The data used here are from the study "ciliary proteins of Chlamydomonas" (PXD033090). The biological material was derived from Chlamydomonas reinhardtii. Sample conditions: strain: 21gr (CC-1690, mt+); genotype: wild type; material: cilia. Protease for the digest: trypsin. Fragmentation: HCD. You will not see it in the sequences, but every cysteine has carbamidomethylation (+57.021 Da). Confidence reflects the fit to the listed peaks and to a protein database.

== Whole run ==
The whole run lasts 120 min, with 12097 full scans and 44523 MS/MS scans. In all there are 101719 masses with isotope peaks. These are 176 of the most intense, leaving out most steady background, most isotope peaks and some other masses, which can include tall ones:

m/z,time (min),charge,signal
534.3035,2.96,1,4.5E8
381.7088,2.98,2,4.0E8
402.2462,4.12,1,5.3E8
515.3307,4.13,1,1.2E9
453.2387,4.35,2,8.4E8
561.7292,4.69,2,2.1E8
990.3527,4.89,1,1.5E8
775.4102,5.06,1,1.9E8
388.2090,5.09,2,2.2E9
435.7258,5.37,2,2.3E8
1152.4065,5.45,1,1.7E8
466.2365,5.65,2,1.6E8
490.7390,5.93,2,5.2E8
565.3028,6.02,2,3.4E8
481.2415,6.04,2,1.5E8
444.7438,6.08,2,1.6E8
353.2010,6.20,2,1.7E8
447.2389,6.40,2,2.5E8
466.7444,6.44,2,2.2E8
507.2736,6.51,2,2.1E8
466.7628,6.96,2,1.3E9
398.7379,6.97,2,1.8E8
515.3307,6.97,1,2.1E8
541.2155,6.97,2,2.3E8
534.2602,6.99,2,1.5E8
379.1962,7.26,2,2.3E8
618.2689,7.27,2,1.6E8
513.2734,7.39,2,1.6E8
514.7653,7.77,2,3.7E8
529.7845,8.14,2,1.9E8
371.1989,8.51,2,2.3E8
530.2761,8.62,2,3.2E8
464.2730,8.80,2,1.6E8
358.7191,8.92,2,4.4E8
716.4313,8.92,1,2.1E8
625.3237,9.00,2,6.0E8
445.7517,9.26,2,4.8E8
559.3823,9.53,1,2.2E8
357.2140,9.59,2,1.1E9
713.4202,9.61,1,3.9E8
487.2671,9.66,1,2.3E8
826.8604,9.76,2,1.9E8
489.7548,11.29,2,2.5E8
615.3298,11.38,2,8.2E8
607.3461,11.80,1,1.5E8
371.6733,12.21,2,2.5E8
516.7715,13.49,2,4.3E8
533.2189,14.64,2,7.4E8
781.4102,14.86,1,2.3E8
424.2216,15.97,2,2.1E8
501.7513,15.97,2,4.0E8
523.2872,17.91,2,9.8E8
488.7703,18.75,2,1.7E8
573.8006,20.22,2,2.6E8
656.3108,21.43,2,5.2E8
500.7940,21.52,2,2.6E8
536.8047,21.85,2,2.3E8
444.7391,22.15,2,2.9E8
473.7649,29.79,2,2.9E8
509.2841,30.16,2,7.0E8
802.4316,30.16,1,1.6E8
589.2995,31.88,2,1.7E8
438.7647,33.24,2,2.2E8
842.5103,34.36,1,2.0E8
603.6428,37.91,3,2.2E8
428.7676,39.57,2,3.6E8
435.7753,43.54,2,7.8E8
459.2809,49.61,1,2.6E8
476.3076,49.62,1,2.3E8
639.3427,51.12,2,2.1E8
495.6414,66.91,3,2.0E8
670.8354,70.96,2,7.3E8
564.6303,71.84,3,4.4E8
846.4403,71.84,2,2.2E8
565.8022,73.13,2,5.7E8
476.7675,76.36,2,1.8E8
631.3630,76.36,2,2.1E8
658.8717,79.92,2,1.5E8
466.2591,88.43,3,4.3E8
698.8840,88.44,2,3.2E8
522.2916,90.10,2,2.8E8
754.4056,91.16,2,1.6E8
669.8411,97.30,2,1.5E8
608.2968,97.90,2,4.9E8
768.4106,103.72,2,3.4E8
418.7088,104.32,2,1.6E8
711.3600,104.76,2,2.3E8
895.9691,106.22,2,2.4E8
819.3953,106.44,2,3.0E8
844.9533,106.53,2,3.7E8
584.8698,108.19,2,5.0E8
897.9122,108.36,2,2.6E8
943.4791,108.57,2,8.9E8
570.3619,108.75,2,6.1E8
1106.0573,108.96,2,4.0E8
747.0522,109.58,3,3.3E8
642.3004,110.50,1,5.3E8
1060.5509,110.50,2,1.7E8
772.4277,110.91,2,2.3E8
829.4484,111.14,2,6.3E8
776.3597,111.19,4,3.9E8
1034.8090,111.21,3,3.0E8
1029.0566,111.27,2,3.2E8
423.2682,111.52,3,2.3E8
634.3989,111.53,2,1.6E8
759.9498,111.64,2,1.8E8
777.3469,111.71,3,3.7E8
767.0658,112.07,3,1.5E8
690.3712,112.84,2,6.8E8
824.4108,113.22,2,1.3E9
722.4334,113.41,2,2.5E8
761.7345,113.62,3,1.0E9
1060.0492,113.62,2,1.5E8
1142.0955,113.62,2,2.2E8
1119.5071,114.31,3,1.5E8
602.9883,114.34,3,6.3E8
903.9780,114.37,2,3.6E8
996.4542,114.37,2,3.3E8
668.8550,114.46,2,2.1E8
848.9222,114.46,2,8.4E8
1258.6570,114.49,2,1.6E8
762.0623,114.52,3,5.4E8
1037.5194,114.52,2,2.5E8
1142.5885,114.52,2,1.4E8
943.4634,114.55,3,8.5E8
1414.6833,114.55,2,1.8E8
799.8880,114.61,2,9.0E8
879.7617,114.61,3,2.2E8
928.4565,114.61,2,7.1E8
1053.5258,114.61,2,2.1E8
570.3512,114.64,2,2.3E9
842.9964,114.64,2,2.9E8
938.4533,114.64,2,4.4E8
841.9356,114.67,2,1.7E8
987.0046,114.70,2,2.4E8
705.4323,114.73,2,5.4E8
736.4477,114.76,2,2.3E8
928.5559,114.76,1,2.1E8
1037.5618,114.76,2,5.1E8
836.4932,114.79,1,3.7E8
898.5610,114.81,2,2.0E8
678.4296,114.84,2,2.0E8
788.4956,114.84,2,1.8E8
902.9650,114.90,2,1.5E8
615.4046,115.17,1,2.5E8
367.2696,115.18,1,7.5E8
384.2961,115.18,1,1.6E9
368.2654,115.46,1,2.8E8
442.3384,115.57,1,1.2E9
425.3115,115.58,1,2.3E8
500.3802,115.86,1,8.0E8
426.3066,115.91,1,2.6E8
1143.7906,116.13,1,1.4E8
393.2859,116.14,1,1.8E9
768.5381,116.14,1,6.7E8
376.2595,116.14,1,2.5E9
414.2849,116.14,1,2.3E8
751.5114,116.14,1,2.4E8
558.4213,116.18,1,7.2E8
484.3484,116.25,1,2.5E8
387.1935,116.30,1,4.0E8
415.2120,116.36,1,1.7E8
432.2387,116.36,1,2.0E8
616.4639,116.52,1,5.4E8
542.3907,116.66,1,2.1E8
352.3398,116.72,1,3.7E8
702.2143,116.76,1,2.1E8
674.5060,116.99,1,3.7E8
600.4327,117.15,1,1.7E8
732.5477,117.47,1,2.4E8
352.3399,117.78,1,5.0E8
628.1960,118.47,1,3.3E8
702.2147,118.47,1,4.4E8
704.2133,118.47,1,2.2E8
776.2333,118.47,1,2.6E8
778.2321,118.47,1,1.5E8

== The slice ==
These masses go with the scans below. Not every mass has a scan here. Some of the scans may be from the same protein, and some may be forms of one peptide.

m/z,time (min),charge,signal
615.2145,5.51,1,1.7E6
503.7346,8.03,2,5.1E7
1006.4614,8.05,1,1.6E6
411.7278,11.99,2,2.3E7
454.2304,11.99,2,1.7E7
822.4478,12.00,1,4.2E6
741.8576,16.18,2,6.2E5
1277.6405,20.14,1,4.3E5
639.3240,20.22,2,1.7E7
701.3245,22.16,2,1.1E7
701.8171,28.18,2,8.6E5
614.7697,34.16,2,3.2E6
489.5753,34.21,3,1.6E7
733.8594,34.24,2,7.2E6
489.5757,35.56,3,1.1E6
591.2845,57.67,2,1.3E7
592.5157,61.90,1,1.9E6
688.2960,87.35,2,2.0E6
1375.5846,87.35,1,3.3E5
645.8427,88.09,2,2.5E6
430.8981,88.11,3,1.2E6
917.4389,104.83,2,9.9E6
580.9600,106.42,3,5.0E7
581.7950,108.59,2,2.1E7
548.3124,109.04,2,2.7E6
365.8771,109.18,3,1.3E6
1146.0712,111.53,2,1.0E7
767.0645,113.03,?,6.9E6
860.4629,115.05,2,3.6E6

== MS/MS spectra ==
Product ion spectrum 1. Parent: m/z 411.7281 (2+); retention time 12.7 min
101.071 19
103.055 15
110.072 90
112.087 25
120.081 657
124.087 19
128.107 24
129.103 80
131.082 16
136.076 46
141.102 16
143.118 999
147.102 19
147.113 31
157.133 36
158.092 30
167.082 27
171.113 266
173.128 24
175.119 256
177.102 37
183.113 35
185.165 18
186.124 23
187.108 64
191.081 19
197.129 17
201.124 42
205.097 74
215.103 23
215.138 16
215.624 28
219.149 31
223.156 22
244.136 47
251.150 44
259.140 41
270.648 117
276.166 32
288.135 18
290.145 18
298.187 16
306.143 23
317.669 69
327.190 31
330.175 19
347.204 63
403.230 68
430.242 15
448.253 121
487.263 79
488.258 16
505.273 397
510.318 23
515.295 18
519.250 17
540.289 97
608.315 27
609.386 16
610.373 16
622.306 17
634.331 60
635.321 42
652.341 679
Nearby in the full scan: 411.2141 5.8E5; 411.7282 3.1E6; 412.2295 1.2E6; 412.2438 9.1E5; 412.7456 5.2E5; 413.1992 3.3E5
Marked peaks: y1 +R at 175.119 | y2 +T at 276.166 | y3 +A at 347.204 | y4 +T at 448.253 | y5 +G at 505.273 | y6 +F at 652.341 | b2 +AV at 171.113 | y1-NH3 at 158.092 | y2-NH3 at 259.140 | y3-NH3 at 330.175 | y4-H2O at 430.242 | y4-H2O^2 at 215.624 | y5-H2O at 487.263 | y5-H2O^2 at 244.136 | y6-H2O at 634.331 | y6-NH3 at 635.321 | y6-H2O^2 at 317.669 | a2 at 143.118 | int FG-CO at 177.102 | int FG at 205.097 | int FGT-H2O at 288.135 | int FGT at 306.143 | R-NH3 immonium at 112.087 | F immonium at 120.081
Match: AVFGTATR
Chance of being right: 0.99
From: Uncharacterized protein (CHLRE_06g261900v5, A8HXB8)

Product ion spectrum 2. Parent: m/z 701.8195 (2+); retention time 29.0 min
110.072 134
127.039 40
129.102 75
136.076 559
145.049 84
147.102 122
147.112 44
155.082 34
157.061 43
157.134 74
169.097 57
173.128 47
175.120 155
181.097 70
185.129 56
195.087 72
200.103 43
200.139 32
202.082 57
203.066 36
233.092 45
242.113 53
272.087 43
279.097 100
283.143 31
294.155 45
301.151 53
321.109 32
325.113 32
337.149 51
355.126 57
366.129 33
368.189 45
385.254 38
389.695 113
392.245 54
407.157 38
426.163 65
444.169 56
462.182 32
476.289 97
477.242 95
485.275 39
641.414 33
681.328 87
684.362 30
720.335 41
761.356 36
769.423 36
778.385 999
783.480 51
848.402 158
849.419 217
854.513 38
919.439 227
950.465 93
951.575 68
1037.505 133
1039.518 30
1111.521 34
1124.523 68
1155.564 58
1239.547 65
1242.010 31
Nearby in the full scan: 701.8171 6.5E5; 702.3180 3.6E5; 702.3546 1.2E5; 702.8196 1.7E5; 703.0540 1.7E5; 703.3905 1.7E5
Marked peaks: y1 +R at 175.120 | y5 at 477.242 | y7 +GF at 681.328 | y8 +P at 778.385 | y8^2 at 389.695 | y9 +A at 849.419 | y10 +T at 950.465 | y11 +S at 1037.505 | y12 +S at 1124.523 | y13 +N[+0.9840] at 1239.547 | b2 +YN[+0.9840] at 279.097 | b3 +S at 366.129 | y8-NH3 at 761.356 | int PG at 155.082 | int AP at 169.097 | int N[+0.9840]S at 203.066 | Y immonium at 136.076
Match: YN[+0.9840]SSTAPGFGTSGR
Chance of being right: 0.99
From: Uncharacterized protein (CHLRE_06g261900v5, A8HXB8)

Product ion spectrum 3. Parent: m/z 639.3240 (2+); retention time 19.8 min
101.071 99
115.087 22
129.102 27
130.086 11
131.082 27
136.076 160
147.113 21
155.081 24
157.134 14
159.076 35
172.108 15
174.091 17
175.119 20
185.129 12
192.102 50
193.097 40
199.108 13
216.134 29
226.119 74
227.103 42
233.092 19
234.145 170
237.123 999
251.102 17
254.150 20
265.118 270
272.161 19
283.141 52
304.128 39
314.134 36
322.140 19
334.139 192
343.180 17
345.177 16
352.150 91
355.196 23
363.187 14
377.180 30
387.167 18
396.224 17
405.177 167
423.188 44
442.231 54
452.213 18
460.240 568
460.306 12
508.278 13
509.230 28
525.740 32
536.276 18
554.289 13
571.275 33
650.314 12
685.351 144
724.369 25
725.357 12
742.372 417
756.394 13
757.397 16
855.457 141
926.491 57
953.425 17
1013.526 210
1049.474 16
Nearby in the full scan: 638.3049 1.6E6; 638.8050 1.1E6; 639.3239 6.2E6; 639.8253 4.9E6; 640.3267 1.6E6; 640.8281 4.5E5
Marked peaks: y1 +K at 147.113 | y2 +S at 234.145 | y3 +E at 363.187 | y4 +P at 460.240 | y6 +PQ at 685.351 | y6^2 at 343.180 | y7 +G at 742.372 | y8 +I at 855.457 | y9 +A at 926.491 | y10 +S at 1013.526 | b2 +TY at 265.118 | b3 +S at 352.150 | b4 +A at 423.188 | b5 +I at 536.276 | y1-H2O at 129.102 | y1-NH3 at 130.086 | y2-H2O at 216.134 | y3-H2O at 345.177 | y4-H2O at 442.231 | y5-NH3 at 571.275 | y7-H2O at 724.369 | b3-H2O at 334.139 | b4-H2O at 405.177 | a2 at 237.123 | a5 at 508.278 | int SA-CO at 131.082 | int GP at 155.081 | int AI-CO at 157.134 | int SA at 159.076 | int AI at 185.129 | int PE-CO at 199.108 | int PQ at 226.119 | int PE at 227.103 | int YS-H2O at 233.092 | int YS at 251.102 | int SAI-H2O at 254.150 | int SAI at 272.161 | int GPQ at 283.141 | int YSA-H2O at 304.128 | int PES at 314.134 | int YSA at 322.140 | int IGPQ at 396.224 | int PQPE at 452.213 | Q immonium at 101.071 | Y immonium at 136.076
Match: TYSAIGPQPESK
Chance of being right: 0.99
From: Uncharacterized protein (CHLRE_06g261900v5, A8HXB8)

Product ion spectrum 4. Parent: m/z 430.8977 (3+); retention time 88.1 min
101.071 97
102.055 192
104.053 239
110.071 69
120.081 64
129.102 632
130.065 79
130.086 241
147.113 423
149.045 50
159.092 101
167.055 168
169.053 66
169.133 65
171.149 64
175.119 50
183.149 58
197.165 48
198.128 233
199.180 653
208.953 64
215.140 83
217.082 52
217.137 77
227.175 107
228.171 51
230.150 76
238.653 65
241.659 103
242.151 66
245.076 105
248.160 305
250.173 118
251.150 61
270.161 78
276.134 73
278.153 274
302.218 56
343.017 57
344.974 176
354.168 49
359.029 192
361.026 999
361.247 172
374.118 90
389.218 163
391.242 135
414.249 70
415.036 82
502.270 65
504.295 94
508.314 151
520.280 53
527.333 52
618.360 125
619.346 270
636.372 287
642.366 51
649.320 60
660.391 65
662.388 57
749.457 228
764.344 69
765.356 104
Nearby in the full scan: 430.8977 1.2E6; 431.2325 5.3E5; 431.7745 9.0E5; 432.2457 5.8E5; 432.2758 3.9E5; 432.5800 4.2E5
Marked peaks: y1 +K at 147.113 | y2 +M at 278.153 | y3 +L at 391.242 | y4 +E at 520.280 | y5 +E at 649.320 | y6 +D at 764.344 | b2 +KV at 228.171 | b3 +W at 414.249 | b4 +L at 527.333 | b5 +D at 642.366 | y1-H2O at 129.102 | y1-NH3 at 130.086 | y4-H2O at 502.270 | int DEE at 374.118 | E immonium at 102.055 | M immonium at 104.053 | W immonium at 159.092
Match: KVWLDEELMK
Chance of being right: 0.99
From: Uncharacterized protein (CHLRE_06g261900v5, A8HXB8)

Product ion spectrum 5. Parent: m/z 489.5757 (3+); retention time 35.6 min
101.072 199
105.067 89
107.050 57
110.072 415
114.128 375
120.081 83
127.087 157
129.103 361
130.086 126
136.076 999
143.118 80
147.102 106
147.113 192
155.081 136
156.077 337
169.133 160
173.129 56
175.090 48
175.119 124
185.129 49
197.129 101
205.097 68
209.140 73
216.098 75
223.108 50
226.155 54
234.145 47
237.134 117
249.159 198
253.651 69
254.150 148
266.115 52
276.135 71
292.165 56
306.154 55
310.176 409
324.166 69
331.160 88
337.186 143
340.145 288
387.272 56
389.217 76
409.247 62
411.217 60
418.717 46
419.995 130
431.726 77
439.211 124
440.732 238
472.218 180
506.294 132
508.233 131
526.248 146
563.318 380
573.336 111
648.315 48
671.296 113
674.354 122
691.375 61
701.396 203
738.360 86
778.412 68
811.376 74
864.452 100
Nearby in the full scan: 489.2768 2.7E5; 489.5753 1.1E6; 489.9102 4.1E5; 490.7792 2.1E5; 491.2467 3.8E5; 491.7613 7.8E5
Marked peaks: y1 +K at 147.113 | y2 +Y at 310.176 | y3 +V at 409.247 | y4 +P at 506.294 | y4^2 at 253.651 | y5 +G at 563.318 | y6 +Q at 691.375 | y7 +S at 778.412 | b3 +AMH at 340.145 | b4 +V at 439.211 | b5 +S at 526.248 | y1-H2O at 129.103 | y1-NH3 at 130.086 | y2-H2O at 292.165 | y6-NH3 at 674.354 | b5-H2O at 508.233 | b6-H2O at 671.296 | a2 at 175.090 | a4 at 411.217 | int GP-CO at 127.087 | int GP at 155.081 | int PV-CO at 169.133 | int PV at 197.129 | int HV-CO at 209.140 | int SQ at 216.098 | int HV at 237.134 | int GPV at 254.150 | int HVS-H2O at 306.154 | int HVS at 324.166 | Q immonium at 101.072 | H immonium at 110.072 | Y immonium at 136.076
Match: AMHVSYSQGPVYK
Chance of being right: 0.99
From: Uncharacterized protein (CHLRE_06g261900v5, A8HXB8)

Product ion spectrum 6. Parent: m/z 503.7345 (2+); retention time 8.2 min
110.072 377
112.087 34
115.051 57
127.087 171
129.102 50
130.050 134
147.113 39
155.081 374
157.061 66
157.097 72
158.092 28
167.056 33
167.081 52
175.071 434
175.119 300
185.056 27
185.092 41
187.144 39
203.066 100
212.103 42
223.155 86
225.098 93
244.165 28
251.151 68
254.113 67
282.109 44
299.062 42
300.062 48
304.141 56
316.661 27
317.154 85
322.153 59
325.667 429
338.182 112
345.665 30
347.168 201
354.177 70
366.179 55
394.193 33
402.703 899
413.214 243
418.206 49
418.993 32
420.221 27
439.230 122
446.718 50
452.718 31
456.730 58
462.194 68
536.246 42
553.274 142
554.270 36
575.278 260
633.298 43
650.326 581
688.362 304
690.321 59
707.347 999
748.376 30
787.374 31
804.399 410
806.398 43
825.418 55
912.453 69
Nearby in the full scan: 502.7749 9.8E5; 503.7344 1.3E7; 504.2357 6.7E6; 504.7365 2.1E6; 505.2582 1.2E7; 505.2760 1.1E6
Marked peaks: y1 +R at 175.119 | y2 +Y at 338.182 | y3 +T at 439.230 | y4 +N at 553.274 | y5 +P at 650.326 | y5^2 at 325.667 | y6 +G at 707.347 | y6^2 at 354.177 | y7 +P at 804.399 | y7^2 at 402.703 | b2 +DS at 203.066 | y1-NH3 at 158.092 | y4-NH3 at 536.246 | y5-NH3 at 633.298 | y5-H2O^2 at 316.661 | y5-NH3^2 at 317.154 | y6-NH3 at 690.321 | y6-NH3^2 at 345.665 | y7-NH3 at 787.374 | y7-NH3^2 at 394.193 | b2-H2O at 185.056 | b3-H2O at 282.109 | a2 at 175.071 | int PG-CO at 127.087 | int PG at 155.081 | int SP-CO at 157.097 | int SP-H2O at 167.081 | int SP at 185.092 | int PN at 212.103 | int PGPN at 366.179 | R-NH3 immonium at 112.087
Match: DSPGPNTYR
Chance of being right: 0.99
From: Uncharacterized protein (CHLRE_06g261900v5, A8HXB8)

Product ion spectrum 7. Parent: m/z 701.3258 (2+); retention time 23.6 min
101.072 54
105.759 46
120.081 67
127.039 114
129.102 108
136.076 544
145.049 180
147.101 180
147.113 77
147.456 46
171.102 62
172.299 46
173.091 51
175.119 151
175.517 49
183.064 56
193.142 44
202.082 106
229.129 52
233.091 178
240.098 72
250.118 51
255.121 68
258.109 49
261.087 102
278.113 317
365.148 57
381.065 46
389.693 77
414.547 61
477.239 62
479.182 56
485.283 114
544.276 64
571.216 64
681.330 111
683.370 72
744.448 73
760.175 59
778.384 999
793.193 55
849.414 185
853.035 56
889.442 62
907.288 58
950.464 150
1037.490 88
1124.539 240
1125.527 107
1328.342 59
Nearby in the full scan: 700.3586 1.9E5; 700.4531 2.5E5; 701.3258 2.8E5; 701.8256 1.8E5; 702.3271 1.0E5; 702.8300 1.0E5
Against scan 2, the neutral mass is about 0.99 Da lighter. Shared peaks include scan 2's y5, y7, y8, y8^2, y9, y10, y11 and y12. Shifted by that mass: that scan's b2 to 278.113, b3 to 365.148.
Marked peaks: y1 +R at 175.119 | y5 at 477.239 | y7 +GF at 681.330 | y8 +P at 778.384 | y8^2 at 389.693 | y9 +A at 849.414 | y10 +T at 950.464 | y11 +S at 1037.490 | y12 +S at 1124.539 | b2 +YN at 278.113 | b3 +S at 365.148 | b2-NH3 at 261.087 | a2 at 250.118 | int TA at 173.091 | int NS at 202.082 | F immonium at 120.081 | Y immonium at 136.076
Match: YNSSTAPGFGTSGR
Chance of being right: 0.99
From: Uncharacterized protein (CHLRE_06g261900v5, A8HXB8)

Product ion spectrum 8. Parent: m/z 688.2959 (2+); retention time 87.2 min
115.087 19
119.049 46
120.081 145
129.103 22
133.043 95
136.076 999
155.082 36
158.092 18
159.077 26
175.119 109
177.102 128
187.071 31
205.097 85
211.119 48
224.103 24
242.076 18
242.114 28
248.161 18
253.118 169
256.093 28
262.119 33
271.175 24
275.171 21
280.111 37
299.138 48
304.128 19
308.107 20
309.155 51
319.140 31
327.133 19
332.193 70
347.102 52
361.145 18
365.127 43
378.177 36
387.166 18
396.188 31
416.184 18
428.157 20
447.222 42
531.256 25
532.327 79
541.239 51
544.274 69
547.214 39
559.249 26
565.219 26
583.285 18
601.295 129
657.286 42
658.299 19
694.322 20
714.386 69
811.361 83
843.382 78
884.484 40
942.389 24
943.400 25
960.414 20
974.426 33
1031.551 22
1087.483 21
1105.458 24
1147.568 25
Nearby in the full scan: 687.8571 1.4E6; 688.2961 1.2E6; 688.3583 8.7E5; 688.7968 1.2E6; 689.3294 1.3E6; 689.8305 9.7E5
Marked peaks: y2 +YA at 253.118 | y3 +Y at 416.184 | y6 +PGS at 657.286 | y8 +PG at 811.361 | b2 +GF at 205.097 | b3 +G at 262.119 | b6 +SDT at 565.219 | b11 at 960.414 | b6-H2O at 547.214 | b11-H2O at 942.389 | b12-H2O at 1105.458 | a2 at 177.102 | int PG at 155.082 | int PGS-H2O at 224.103 | int PGS at 242.114 | int YY-CO at 299.138 | int PGPG at 309.155 | int YY at 327.133 | int PGPGS at 396.188 | int PGPGSY at 559.249 | F immonium at 120.081 | Y immonium at 136.076 | b11-H2O+i at 943.400
Match: GFGSDTPGPGSYYA
Chance of being right: 0.90
From: Uncharacterized protein (CHLRE_06g261900v5, A8HXB8)
Likely also present: AREELEDMILR (2+, m/z 687.86): y1 at 175.119 | y4 at 532.327 | b7 at 843.382 | b8 at 974.426 | y9 at 1147.568

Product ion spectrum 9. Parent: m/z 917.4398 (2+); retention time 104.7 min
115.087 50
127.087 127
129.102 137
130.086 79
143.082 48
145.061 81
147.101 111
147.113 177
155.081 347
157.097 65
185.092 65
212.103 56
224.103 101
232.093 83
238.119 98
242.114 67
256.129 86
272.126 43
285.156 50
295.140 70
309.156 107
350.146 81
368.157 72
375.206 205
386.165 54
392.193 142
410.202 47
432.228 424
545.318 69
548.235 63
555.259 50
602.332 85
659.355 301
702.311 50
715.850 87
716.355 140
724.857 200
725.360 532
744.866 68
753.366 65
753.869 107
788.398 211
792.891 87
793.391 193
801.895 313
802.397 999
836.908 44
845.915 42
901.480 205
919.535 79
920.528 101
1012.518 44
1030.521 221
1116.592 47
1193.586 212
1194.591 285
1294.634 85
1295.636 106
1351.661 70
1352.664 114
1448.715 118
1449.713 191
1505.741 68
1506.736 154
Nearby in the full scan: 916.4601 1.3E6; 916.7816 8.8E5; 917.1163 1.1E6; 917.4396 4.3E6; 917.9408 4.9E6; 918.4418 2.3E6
Marked peaks: y1 +K at 147.113 | y3 +PM at 375.206 | y4 +G at 432.228 | y6 +GL at 602.332 | y7 +G at 659.355 | y8 +E at 788.398 | y9 +L at 901.480 | y10 +E at 1030.521 | y11 +Y at 1193.586 | y12 +T at 1294.634 | y13 +G at 1351.661 | y14 +P at 1448.715 | y14^2 at 724.857 | y15 +G at 1505.741 | y15^2 at 753.366 | y16^2 +P at 801.895 | b2 +SG at 145.061 | b3 +S at 232.093 | b5 +PG at 386.165 | y1-H2O at 129.102 | y1-NH3 at 130.086 | y10-H2O at 1012.518 | y14-H2O^2 at 715.850 | y16-H2O^2 at 792.891 | b5-H2O at 368.157 | int PG-CO at 127.087 | int PG at 155.081 | int SP-CO at 157.097 | int SP at 185.092 | int GPG at 212.103 | int GSP-H2O at 224.103 | int PGT-H2O at 238.119 | int GSP at 242.114 | int PGT at 256.129 | int GGLG at 285.156 | int PGPG at 309.156 | int PGPGT at 410.202 | int PGTYE at 548.235 | y14-H2O^2+i at 716.355 | y15^2+i at 753.869 | y11+i at 1194.591 | y12+i at 1295.636 | y13+i at 1352.664 | y14+i at 1449.713
Match: SGSPGPGTYELEGGLGPMK
Chance of being right: 0.99
From: Uncharacterized protein (CHLRE_06g261900v5, A8HXB8)

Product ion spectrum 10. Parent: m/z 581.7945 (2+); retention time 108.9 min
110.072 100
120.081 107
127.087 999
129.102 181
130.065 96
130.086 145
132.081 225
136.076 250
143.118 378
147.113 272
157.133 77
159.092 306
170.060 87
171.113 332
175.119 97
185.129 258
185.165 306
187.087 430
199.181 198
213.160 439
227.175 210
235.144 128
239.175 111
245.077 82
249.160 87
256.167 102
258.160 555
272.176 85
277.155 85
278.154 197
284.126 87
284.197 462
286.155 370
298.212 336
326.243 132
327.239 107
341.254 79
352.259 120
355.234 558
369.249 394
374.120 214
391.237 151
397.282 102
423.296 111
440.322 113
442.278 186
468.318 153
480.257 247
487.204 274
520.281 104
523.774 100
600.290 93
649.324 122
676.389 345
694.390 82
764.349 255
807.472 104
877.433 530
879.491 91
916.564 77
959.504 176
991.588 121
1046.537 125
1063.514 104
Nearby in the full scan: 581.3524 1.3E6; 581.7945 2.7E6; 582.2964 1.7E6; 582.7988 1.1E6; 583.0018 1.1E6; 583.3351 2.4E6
Relative to scan 4, the neutral mass is about 128.10 Da lighter. The peaks in common include scan 4's y1, y2, y3, y4, y5 and y6. Moved by the same mass: that scan's b3 to 286.155 (b2 here).
Marked peaks: y1 +K at 147.113 | y2 +M at 278.154 | y3 +L at 391.237 | y4 +E at 520.281 | y5 +E at 649.324 | y6 +D at 764.349 | y7 +L at 877.433 | y8 +W at 1063.514 | b2 +VW at 286.155 | y1-H2O at 129.102 | y1-NH3 at 130.086 | a2 at 258.160 | int DEE at 374.120 | int LDEE at 487.204 | W immonium at 159.092
Match: VWLDEELMK
Chance of being right: 0.99
From: Uncharacterized protein (CHLRE_06g261900v5, A8HXB8)

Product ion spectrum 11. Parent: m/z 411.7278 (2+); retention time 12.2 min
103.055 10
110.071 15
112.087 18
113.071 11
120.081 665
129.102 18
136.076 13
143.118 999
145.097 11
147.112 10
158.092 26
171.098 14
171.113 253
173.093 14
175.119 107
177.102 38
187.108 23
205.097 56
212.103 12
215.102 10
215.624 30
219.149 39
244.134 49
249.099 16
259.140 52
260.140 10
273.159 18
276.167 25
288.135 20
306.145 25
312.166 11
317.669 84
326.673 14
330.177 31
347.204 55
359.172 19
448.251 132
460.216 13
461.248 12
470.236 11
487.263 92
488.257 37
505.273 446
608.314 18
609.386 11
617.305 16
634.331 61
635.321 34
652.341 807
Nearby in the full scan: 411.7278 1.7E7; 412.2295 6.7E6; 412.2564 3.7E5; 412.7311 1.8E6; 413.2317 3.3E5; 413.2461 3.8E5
Same precursor as scan 1. The peaks in common include that scan's b2, y1, y2, y3, y4, y5 and y6.
Marked peaks: y1 +R at 175.119 | y2 +T at 276.167 | y3 +A at 347.204 | y4 +T at 448.251 | y5 +G at 505.273 | y6 +F at 652.341 | y6^2 at 326.673 | b2 +AV at 171.113 | y1-NH3 at 158.092 | y2-NH3 at 259.140 | y3-NH3 at 330.177 | y4-H2O^2 at 215.624 | y5-H2O at 487.263 | y5-H2O^2 at 244.134 | y6-H2O at 634.331 | y6-H2O^2 at 317.669 | a2 at 143.118 | int TA-CO at 145.097 | int TA at 173.093 | int FG-CO at 177.102 | int FG at 205.097 | int FGT-H2O at 288.135 | int FGT at 306.145 | R-NH3 immonium at 112.087 | F immonium at 120.081
Match: AVFGTATR
Chance of being right: 0.99
From: Uncharacterized protein (CHLRE_06g261900v5, A8HXB8)

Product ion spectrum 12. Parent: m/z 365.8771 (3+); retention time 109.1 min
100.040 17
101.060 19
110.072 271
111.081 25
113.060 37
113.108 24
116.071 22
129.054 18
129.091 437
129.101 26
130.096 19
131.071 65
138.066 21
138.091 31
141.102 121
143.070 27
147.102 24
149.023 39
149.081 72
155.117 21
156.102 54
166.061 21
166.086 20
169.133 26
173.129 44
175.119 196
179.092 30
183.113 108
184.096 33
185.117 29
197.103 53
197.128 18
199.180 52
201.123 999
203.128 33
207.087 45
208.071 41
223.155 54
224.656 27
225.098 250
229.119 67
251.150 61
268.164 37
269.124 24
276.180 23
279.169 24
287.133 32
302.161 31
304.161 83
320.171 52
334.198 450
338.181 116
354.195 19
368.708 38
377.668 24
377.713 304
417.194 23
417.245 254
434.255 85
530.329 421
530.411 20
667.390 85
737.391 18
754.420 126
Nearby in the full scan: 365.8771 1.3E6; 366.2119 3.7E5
Marked peaks: y1 +R at 175.119 | y2 +E at 304.161 | y3 +L at 417.245 | y4 +L at 530.329 | y5 +H at 667.390 | y5^2 at 334.198 | y6 +S at 754.420 | y6^2 at 377.713 | y7^2 +I at 434.255 | b2 +DL at 229.119 | y2-NH3 at 287.133 | y6-NH3 at 737.391 | y6-H2O^2 at 368.708 | a2 at 201.123 | int SH-CO at 197.103 | int SH-H2O at 207.087 | int HL-CO at 223.155 | int SH at 225.098 | int HL at 251.150 | int ISH-H2O at 320.171 | int ISH at 338.181 | H immonium at 110.072
Match: DLISHLLER
Chance of being right: 0.99
From: cGMP-dependent protein kinase (CHLRE_12g493250v5, A8JDQ7)

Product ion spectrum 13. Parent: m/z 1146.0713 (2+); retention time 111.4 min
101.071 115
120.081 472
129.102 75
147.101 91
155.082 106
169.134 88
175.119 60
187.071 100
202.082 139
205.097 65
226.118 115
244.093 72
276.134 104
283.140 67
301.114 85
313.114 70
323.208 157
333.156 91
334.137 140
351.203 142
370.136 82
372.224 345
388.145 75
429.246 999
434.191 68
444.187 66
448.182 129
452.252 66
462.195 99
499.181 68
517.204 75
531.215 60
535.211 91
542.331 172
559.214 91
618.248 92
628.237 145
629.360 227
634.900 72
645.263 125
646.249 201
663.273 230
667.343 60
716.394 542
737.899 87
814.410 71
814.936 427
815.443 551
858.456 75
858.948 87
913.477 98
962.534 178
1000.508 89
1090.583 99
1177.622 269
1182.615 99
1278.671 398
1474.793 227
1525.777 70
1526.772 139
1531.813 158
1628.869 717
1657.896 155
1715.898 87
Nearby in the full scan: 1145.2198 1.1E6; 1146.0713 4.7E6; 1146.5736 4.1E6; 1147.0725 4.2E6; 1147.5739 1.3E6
Marked peaks: y3 +PQK at 372.224 | y4 +G at 429.246 | y5 +I at 542.331 | y6 +S at 629.360 | y7 +S at 716.394 | y9 +FV at 962.534 | y10 +Q at 1090.583 | y11 +S at 1177.622 | y12 +T at 1278.671 | y14 +PV at 1474.793 | y14^2 at 737.899 | y15 +G at 1531.813 | y16 +P at 1628.869 | y16^2 at 814.936 | y17 +S at 1715.898 | y17^2 at 858.456 | b3 +GAF at 276.134 | b4 +G at 333.156 | b5 +E at 462.195 | b7 +NS at 663.273 | y1-H2O at 129.102 | b5-H2O at 444.187 | b6-NH3 at 559.214 | b7-H2O at 645.263 | b7-NH3 at 646.249 | a2 at 101.071 | int PG at 155.082 | int GE at 187.071 | int NS at 202.082 | int FG at 205.097 | int PQ at 226.118 | int EN at 244.093 | int GPQ at 283.140 | int GEN at 301.114 | int FGE at 334.137 | int PGPV at 351.203 | int GENS at 388.145 | int FGEN at 448.182 | int PGPVT at 452.252 | F immonium at 120.081 | y16^2+i at 815.443
Match: GAFGENSPGPVTSQFVSSIGPQK
Chance of being right: 0.99
From: Uncharacterized protein (CHLRE_06g261900v5, A8HXB8)

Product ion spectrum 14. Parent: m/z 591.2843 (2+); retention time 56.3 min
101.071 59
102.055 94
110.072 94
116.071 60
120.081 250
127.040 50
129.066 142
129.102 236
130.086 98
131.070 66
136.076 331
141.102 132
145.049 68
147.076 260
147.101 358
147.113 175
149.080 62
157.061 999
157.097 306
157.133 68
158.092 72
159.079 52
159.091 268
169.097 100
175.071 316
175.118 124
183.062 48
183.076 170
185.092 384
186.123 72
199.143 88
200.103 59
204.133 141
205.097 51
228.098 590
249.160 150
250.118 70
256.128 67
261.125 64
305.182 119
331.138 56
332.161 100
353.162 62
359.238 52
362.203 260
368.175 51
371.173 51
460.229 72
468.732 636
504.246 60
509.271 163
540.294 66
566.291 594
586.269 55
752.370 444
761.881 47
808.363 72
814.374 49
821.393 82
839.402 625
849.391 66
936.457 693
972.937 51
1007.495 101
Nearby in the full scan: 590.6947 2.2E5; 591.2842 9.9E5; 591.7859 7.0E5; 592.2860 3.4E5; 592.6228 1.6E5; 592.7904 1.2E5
Marked peaks: y1 +K at 147.113 | y2 +G at 204.133 | y3 +T at 305.182 | y4 +G at 362.203 | y5 +F at 509.271 | y6 +G at 566.291 | y7 +W at 752.370 | y8 +S at 839.402 | y9 +P at 936.457 | y9^2 at 468.732 | y10 +A at 1007.495 | y10^2 at 504.246 | b2 +SS at 175.071 | y1-H2O at 129.102 | y1-NH3 at 130.086 | y2-H2O at 186.123 | y7-NH3^2 at 368.175 | y8-H2O at 821.393 | b2-H2O at 157.061 | b3-H2O at 228.098 | a2 at 147.076 | int AP-CO at 141.102 | int PS-CO at 157.097 | int AP at 169.097 | int PS at 185.092 | int GF at 205.097 | int SAP at 256.128 | int SWG at 331.138 | int PSW-H2O at 353.162 | int PSW at 371.173 | F immonium at 120.081 | W immonium at 159.091
Match: SSAPSWGFGTGK
Chance of being right: 0.99
From: Uncharacterized protein (CHLRE_06g261900v5, A8HXB8)

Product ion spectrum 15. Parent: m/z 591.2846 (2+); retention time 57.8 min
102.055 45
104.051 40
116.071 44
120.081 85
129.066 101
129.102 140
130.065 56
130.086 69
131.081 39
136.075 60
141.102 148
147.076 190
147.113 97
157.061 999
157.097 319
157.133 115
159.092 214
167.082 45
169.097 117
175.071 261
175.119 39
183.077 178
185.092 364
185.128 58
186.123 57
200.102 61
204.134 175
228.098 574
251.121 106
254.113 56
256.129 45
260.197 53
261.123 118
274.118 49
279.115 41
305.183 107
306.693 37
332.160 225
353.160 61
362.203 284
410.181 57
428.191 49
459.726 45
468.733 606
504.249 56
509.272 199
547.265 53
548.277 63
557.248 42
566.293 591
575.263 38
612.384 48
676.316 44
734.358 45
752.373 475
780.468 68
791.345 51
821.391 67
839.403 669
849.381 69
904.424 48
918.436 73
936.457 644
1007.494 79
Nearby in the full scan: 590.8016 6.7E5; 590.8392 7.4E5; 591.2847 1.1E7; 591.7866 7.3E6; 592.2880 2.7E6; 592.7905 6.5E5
The same precursor as scan 14, but 2 min later. Shared peaks include that scan's y5, y6, y7, y8, y9, y9^2, y10 and y10^2.
Marked peaks: y1 +K at 147.113 | y2 +G at 204.134 | y3 +T at 305.183 | y4 +G at 362.203 | y5 +F at 509.272 | y6 +G at 566.293 | y7 +W at 752.373 | y8 +S at 839.403 | y9 +P at 936.457 | y9^2 at 468.733 | y10 +A at 1007.494 | y10^2 at 504.249 | b2 +SS at 175.071 | y1-H2O at 129.102 | y1-NH3 at 130.086 | y2-H2O at 186.123 | y6-H2O at 548.277 | y7-H2O at 734.358 | y8-H2O at 821.391 | y9-H2O^2 at 459.726 | b2-H2O at 157.061 | b3-H2O at 228.098 | a2 at 147.076 | int AP-CO at 141.102 | int PS-CO at 157.097 | int PS-H2O at 167.082 | int AP at 169.097 | int PS at 185.092 | int SAP at 256.129 | int SW at 274.118 | int PSWG at 428.191 | int PSWGF at 575.263 | F immonium at 120.081 | W immonium at 159.092
Match: SSAPSWGFGTGK
Chance of being right: 0.99
From: Uncharacterized protein (CHLRE_06g261900v5, A8HXB8)

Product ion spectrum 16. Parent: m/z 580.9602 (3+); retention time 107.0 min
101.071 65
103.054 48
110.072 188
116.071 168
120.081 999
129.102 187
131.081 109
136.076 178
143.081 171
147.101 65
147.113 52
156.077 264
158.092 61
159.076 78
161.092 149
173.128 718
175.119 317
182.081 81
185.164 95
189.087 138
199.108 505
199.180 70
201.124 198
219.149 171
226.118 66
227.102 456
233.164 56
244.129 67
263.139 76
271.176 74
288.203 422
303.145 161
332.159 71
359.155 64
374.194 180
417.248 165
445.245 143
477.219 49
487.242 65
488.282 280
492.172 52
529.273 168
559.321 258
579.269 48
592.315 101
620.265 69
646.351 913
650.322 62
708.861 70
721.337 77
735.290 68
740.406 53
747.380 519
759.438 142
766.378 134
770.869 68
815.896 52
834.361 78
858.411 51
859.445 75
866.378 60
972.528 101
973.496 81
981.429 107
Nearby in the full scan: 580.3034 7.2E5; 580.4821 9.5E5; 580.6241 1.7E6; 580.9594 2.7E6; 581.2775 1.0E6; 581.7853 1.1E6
Marked peaks: y1 +R at 175.119 | y2 +L at 288.203 | y3 +E at 417.248 | y7 at 859.445 | y8 +L at 972.528 | y12^2 at 721.337 | y13^2 +V at 770.869 | b2 +SI at 201.124 | y1-NH3 at 158.092 | y2-NH3 at 271.176 | a2 at 173.128 | H immonium at 110.072
Match: SIVCDGHLDEVVELR
Chance of being right: 0.99
From: cGMP-dependent protein kinase (CHLRE_12g493250v5, A8JDQ7)

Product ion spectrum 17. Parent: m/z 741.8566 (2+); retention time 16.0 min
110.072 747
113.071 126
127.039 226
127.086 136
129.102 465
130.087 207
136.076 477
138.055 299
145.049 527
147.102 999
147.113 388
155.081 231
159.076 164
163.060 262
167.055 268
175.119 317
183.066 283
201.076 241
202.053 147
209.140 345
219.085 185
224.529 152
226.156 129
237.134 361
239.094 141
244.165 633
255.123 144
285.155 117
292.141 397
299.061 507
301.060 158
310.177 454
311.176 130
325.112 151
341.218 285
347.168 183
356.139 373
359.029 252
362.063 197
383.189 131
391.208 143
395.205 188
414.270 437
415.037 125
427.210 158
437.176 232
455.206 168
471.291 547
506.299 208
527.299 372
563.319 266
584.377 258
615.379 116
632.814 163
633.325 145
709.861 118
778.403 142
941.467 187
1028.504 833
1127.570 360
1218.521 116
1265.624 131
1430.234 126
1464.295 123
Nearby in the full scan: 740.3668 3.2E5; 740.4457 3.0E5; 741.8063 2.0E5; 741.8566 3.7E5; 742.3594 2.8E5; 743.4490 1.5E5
Relative to scan 5, the neutral mass is about 15.99 Da heavier. Shared peaks include scan 5's y1, y2, y4, y5 and y7. Moved by the same mass: scan 5's b3 to 356.139, b4 to 455.206.
Marked peaks: y1 +K at 147.113 | y2 +Y at 310.177 | y4 +PV at 506.299 | y5 +G at 563.319 | y7 +SQ at 778.403 | y8 +Y at 941.467 | y9 +S at 1028.504 | y10 +V at 1127.570 | y11^2 +H at 632.814 | b3 +AM[+15.9949]H at 356.139 | b4 +V at 455.206 | y1-H2O at 129.102 | y1-NH3 at 130.087 | b2-CH4SO at 155.081 | b3-CH4SO at 292.141 | b4-CH4SO at 391.208 | a4 at 427.210 | precursor-CH4SO^2 at 709.861 | H immonium at 110.072 | Y immonium at 136.076
Match: AM[+15.9949]HVSYSQGPVYK
Chance of being right: 0.99
From: Uncharacterized protein (CHLRE_06g261900v5, A8HXB8)

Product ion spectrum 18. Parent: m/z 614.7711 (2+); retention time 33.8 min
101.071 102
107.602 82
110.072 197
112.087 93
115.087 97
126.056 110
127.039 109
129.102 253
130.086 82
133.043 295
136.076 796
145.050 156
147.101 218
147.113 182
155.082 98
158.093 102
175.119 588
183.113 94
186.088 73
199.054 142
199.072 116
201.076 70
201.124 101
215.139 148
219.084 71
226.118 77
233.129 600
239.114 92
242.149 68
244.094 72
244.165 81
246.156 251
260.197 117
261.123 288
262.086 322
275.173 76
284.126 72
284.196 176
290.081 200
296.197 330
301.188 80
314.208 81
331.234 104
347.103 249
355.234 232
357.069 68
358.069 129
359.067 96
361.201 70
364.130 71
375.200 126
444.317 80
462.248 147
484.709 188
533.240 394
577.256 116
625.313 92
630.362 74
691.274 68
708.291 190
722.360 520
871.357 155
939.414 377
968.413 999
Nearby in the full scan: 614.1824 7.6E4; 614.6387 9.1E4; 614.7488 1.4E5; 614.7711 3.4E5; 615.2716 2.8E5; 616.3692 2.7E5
Marked peaks: y1 +R at 175.119 | y2 +A at 246.156 | y3 +E at 375.200 | y5 +SD at 577.256 | y6 +M at 708.291 | y7 +Y at 871.357 | y8 +P at 968.413 | y8^2 at 484.709 | y9^2 +P at 533.240 | b2 +YP at 261.123 | y1-NH3 at 158.093 | y6-NH3 at 691.274 | a2 at 233.129 | R-NH3 immonium at 112.087 | Y immonium at 136.076
Match: YPPYMSDEAR
Chance of being right: 0.99
From: cGMP-dependent protein kinase (CHLRE_12g493250v5, A8JDQ7)

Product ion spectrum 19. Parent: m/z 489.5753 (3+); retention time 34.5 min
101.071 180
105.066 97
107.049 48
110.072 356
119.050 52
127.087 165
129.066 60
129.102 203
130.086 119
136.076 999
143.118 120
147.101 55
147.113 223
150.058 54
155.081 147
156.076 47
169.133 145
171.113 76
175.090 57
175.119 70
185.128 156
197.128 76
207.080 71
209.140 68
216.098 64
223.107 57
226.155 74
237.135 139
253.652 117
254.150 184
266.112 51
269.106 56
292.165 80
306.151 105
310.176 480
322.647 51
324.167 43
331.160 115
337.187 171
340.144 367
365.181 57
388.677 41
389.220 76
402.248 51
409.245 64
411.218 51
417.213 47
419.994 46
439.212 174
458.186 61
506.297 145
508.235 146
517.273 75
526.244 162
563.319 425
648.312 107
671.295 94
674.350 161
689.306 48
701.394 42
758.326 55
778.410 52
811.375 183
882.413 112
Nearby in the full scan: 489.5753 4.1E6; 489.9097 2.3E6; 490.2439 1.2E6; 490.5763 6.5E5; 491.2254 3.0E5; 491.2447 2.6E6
The same precursor as scan 5. Recurring here: scan 5's b5, y1, y2, y3, y4, y4^2, y5 and y7.
Marked peaks: y1 +K at 147.113 | y2 +Y at 310.176 | y3 +V at 409.245 | y4 +P at 506.297 | y4^2 at 253.652 | y5 +G at 563.319 | y7 +SQ at 778.410 | b3 +AMH at 340.144 | b4 +V at 439.212 | b5 +S at 526.244 | b6 +Y at 689.306 | b7^2 +S at 388.677 | y1-H2O at 129.102 | y1-NH3 at 130.086 | y2-H2O at 292.165 | y6-NH3 at 674.350 | b5-H2O at 508.235 | b6-H2O at 671.295 | b7-H2O at 758.326 | a2 at 175.090 | a4 at 411.218 | int GP-CO at 127.087 | int GP at 155.081 | int PV-CO at 169.133 | int PV at 197.128 | int HV-CO at 209.140 | int SQ at 216.098 | int HV at 237.135 | int GPV at 254.150 | int MH at 269.106 | int HVS at 324.167 | int GPVY at 417.213 | Q immonium at 101.071 | H immonium at 110.072 | Y immonium at 136.076
Match: AMHVSYSQGPVYK
Chance of being right: 0.99
From: Uncharacterized protein (CHLRE_06g261900v5, A8HXB8)

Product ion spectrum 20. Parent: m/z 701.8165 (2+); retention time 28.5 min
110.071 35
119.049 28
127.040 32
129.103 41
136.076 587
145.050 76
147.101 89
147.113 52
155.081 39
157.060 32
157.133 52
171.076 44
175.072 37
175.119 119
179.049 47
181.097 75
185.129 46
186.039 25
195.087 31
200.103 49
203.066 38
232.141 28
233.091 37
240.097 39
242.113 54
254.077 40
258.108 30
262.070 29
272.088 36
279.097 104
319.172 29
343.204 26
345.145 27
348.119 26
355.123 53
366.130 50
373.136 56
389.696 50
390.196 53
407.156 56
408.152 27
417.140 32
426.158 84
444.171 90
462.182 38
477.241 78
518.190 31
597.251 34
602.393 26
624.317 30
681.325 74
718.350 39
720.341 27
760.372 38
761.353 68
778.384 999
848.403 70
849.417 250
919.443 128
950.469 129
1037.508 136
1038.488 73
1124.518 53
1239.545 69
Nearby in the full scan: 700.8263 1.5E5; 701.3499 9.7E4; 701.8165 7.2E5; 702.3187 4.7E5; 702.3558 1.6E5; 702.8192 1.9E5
The same precursor as scan 2. The peaks in common include scan 2's y1, y5, y7, y8, y8^2, y9, y10 and y11.
Marked peaks: y1 +R at 175.119 | y2 +G at 232.141 | y3 +S at 319.172 | y5 +GT at 477.241 | y7 +GF at 681.325 | y8 +P at 778.384 | y8^2 at 389.696 | y9 +A at 849.417 | y10 +T at 950.469 | y11 +S at 1037.508 | b2 +YN[+0.9840] at 279.097 | b3 +S at 366.130 | y8-H2O at 760.372 | y8-NH3 at 761.353 | b2-NH3 at 262.070 | b3-H2O at 348.119 | int PG at 155.081 | int SS-H2O at 157.060 | int SS at 175.072 | int N[+0.9840]S at 203.066 | Y immonium at 136.076
Match: YN[+0.9840]SSTAPGFGTSGR
Chance of being right: 0.98
From: Uncharacterized protein (CHLRE_06g261900v5, A8HXB8)

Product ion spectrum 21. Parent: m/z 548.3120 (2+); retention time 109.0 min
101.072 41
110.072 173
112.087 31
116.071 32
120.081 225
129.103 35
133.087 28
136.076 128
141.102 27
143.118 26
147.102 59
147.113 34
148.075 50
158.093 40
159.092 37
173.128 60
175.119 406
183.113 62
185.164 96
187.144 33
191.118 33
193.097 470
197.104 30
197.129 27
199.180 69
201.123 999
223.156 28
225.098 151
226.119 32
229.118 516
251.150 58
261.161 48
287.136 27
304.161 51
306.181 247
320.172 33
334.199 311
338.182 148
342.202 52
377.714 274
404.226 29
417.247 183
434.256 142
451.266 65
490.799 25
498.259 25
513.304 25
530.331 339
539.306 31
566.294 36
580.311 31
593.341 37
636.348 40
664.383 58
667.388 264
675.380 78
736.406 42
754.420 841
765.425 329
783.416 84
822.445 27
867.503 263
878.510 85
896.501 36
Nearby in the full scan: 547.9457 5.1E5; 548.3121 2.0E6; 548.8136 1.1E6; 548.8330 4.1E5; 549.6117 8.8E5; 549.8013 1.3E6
The same neutral mass as scan 12, in a different charge state and at about the same time. Recurring here: that scan's y2, y3, y4, y5, y5^2, y6, y6^2 and y7^2.
Marked peaks: y1 +R at 175.119 | y2 +E at 304.161 | y3 +L at 417.247 | y4 +L at 530.331 | y5 +H at 667.388 | y5^2 at 334.199 | y6 +S at 754.420 | y6^2 at 377.714 | y7 +I at 867.503 | y7^2 at 434.256 | y8^2 +L at 490.799 | b2 +DL at 229.118 | b3 +I at 342.202 | b5 +SH at 566.294 | y1-NH3 at 158.093 | y2-NH3 at 287.136 | y4-NH3 at 513.304 | y6-H2O at 736.406 | a2 at 201.123 | precursor-H2O^2 at 539.306 | int SH-CO at 197.104 | int HL-CO at 223.156 | int SH at 225.098 | int HL at 251.150 | int ISH-H2O at 320.172 | int ISH at 338.182 | int LISH at 451.266 | H immonium at 110.072 | R-NH3 immonium at 112.087
Match: DLISHLLER
Chance of being right: 0.99
From: cGMP-dependent protein kinase (CHLRE_12g493250v5, A8JDQ7)

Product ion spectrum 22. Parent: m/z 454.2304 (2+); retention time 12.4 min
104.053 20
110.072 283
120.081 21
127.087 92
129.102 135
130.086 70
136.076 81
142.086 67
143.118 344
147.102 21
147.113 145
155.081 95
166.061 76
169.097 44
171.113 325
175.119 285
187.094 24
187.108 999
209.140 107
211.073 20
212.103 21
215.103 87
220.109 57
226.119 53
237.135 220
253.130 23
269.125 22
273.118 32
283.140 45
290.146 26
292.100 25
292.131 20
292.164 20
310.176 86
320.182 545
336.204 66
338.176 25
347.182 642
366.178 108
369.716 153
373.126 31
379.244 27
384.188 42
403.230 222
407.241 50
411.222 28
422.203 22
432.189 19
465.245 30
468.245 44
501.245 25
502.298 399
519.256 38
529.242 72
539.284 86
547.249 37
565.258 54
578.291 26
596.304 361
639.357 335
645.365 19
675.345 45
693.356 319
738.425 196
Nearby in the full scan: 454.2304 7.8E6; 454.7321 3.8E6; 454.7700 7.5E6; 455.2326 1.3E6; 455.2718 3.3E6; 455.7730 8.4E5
Marked peaks: y1 +K at 147.113 | y2 +Y at 310.176 | y3 +T at 411.222 | y4 +G at 468.245 | y5 +A at 539.284 | y6 +G at 596.304 | y7 +P at 693.356 | y7^2 at 347.182 | b2 +DV at 215.103 | y1-H2O at 129.102 | y1-NH3 at 130.086 | y2-H2O at 292.164 | y6-H2O at 578.291 | y6-NH3^2 at 290.146 | y7-H2O at 675.345 | y7-H2O^2 at 338.176 | b5-H2O at 422.203 | a2 at 187.108 | int PGA at 226.119 | int PGAG at 283.140 | int PGAGT at 384.188 | int PGAGTY at 547.249 | Y immonium at 136.076
Match: DVPGAGTYK
Chance of being right: 0.99
From: Uncharacterized protein (CHLRE_06g261900v5, A8HXB8)
Likely also present: AVVHVIDR (2+, m/z 454.77): b2 at 171.113 | y1 at 175.119 | y3 at 403.230 | b4 at 407.241 | y4 at 502.298 | y5 at 639.357 | y6 at 738.425

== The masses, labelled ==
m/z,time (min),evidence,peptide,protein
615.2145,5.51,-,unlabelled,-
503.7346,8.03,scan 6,DSPGPNTYR,Uncharacterized protein (A8HXB8)
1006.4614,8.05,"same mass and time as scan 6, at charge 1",DSPGPNTYR,Uncharacterized protein (A8HXB8)
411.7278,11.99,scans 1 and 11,AVFGTATR,Uncharacterized protein (A8HXB8)
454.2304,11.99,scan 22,DVPGAGTYK,Uncharacterized protein (A8HXB8)
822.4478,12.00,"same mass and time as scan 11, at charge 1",AVFGTATR,Uncharacterized protein (A8HXB8)
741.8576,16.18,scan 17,AM[+15.9949]HVSYSQGPVYK,Uncharacterized protein (A8HXB8)
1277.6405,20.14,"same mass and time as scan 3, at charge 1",TYSAIGPQPESK,Uncharacterized protein (A8HXB8)
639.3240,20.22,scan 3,TYSAIGPQPESK,Uncharacterized protein (A8HXB8)
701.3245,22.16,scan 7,YNSSTAPGFGTSGR,Uncharacterized protein (A8HXB8)
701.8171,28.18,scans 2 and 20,YN[+0.9840]SSTAPGFGTSGR,Uncharacterized protein (A8HXB8)
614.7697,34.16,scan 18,YPPYMSDEAR,cGMP-dependent protein kinase (A8JDQ7)
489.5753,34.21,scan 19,AMHVSYSQGPVYK,Uncharacterized protein (A8HXB8)
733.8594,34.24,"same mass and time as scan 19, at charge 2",AMHVSYSQGPVYK,Uncharacterized protein (A8HXB8)
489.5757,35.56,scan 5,AMHVSYSQGPVYK,Uncharacterized protein (A8HXB8)
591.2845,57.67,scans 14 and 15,SSAPSWGFGTGK,Uncharacterized protein (A8HXB8)
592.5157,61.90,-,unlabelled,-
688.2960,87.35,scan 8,GFGSDTPGPGSYYA,Uncharacterized protein (A8HXB8)
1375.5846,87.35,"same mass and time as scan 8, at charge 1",GFGSDTPGPGSYYA,Uncharacterized protein (A8HXB8)
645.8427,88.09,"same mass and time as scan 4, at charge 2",KVWLDEELMK,Uncharacterized protein (A8HXB8)
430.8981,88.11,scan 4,KVWLDEELMK,Uncharacterized protein (A8HXB8)
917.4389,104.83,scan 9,SGSPGPGTYELEGGLGPMK,Uncharacterized protein (A8HXB8)
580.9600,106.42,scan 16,SIVCDGHLDEVVELR,cGMP-dependent protein kinase (A8JDQ7)
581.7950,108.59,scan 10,VWLDEELMK,Uncharacterized protein (A8HXB8)
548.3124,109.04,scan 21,DLISHLLER,cGMP-dependent protein kinase (A8JDQ7)
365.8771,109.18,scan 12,DLISHLLER,cGMP-dependent protein kinase (A8JDQ7)
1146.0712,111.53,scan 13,GAFGENSPGPVTSQFVSSIGPQK,Uncharacterized protein (A8HXB8)
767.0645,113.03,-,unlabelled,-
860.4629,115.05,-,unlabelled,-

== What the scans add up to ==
- Scans 1, 2, 3, 4, 5, 6, 7, 8, 9, 10, 11, 13, 14, 15, 17, 19, 20 and 22: 12 peptides of Uncharacterized protein (CHLRE_06g261900v5, A8HXB8). These scans cover residues 51-89, 95-113, 123-130, 135-144, 150-158, 193-201, 242-264, 269-280 and 284-297 of its 297 residues.
- Scans 12, 16, 18 and 21: 3 peptides of cGMP-dependent protein kinase (CHLRE_12g493250v5, A8JDQ7). These scans cover residues 342-356 and 620-638 of its 720 residues.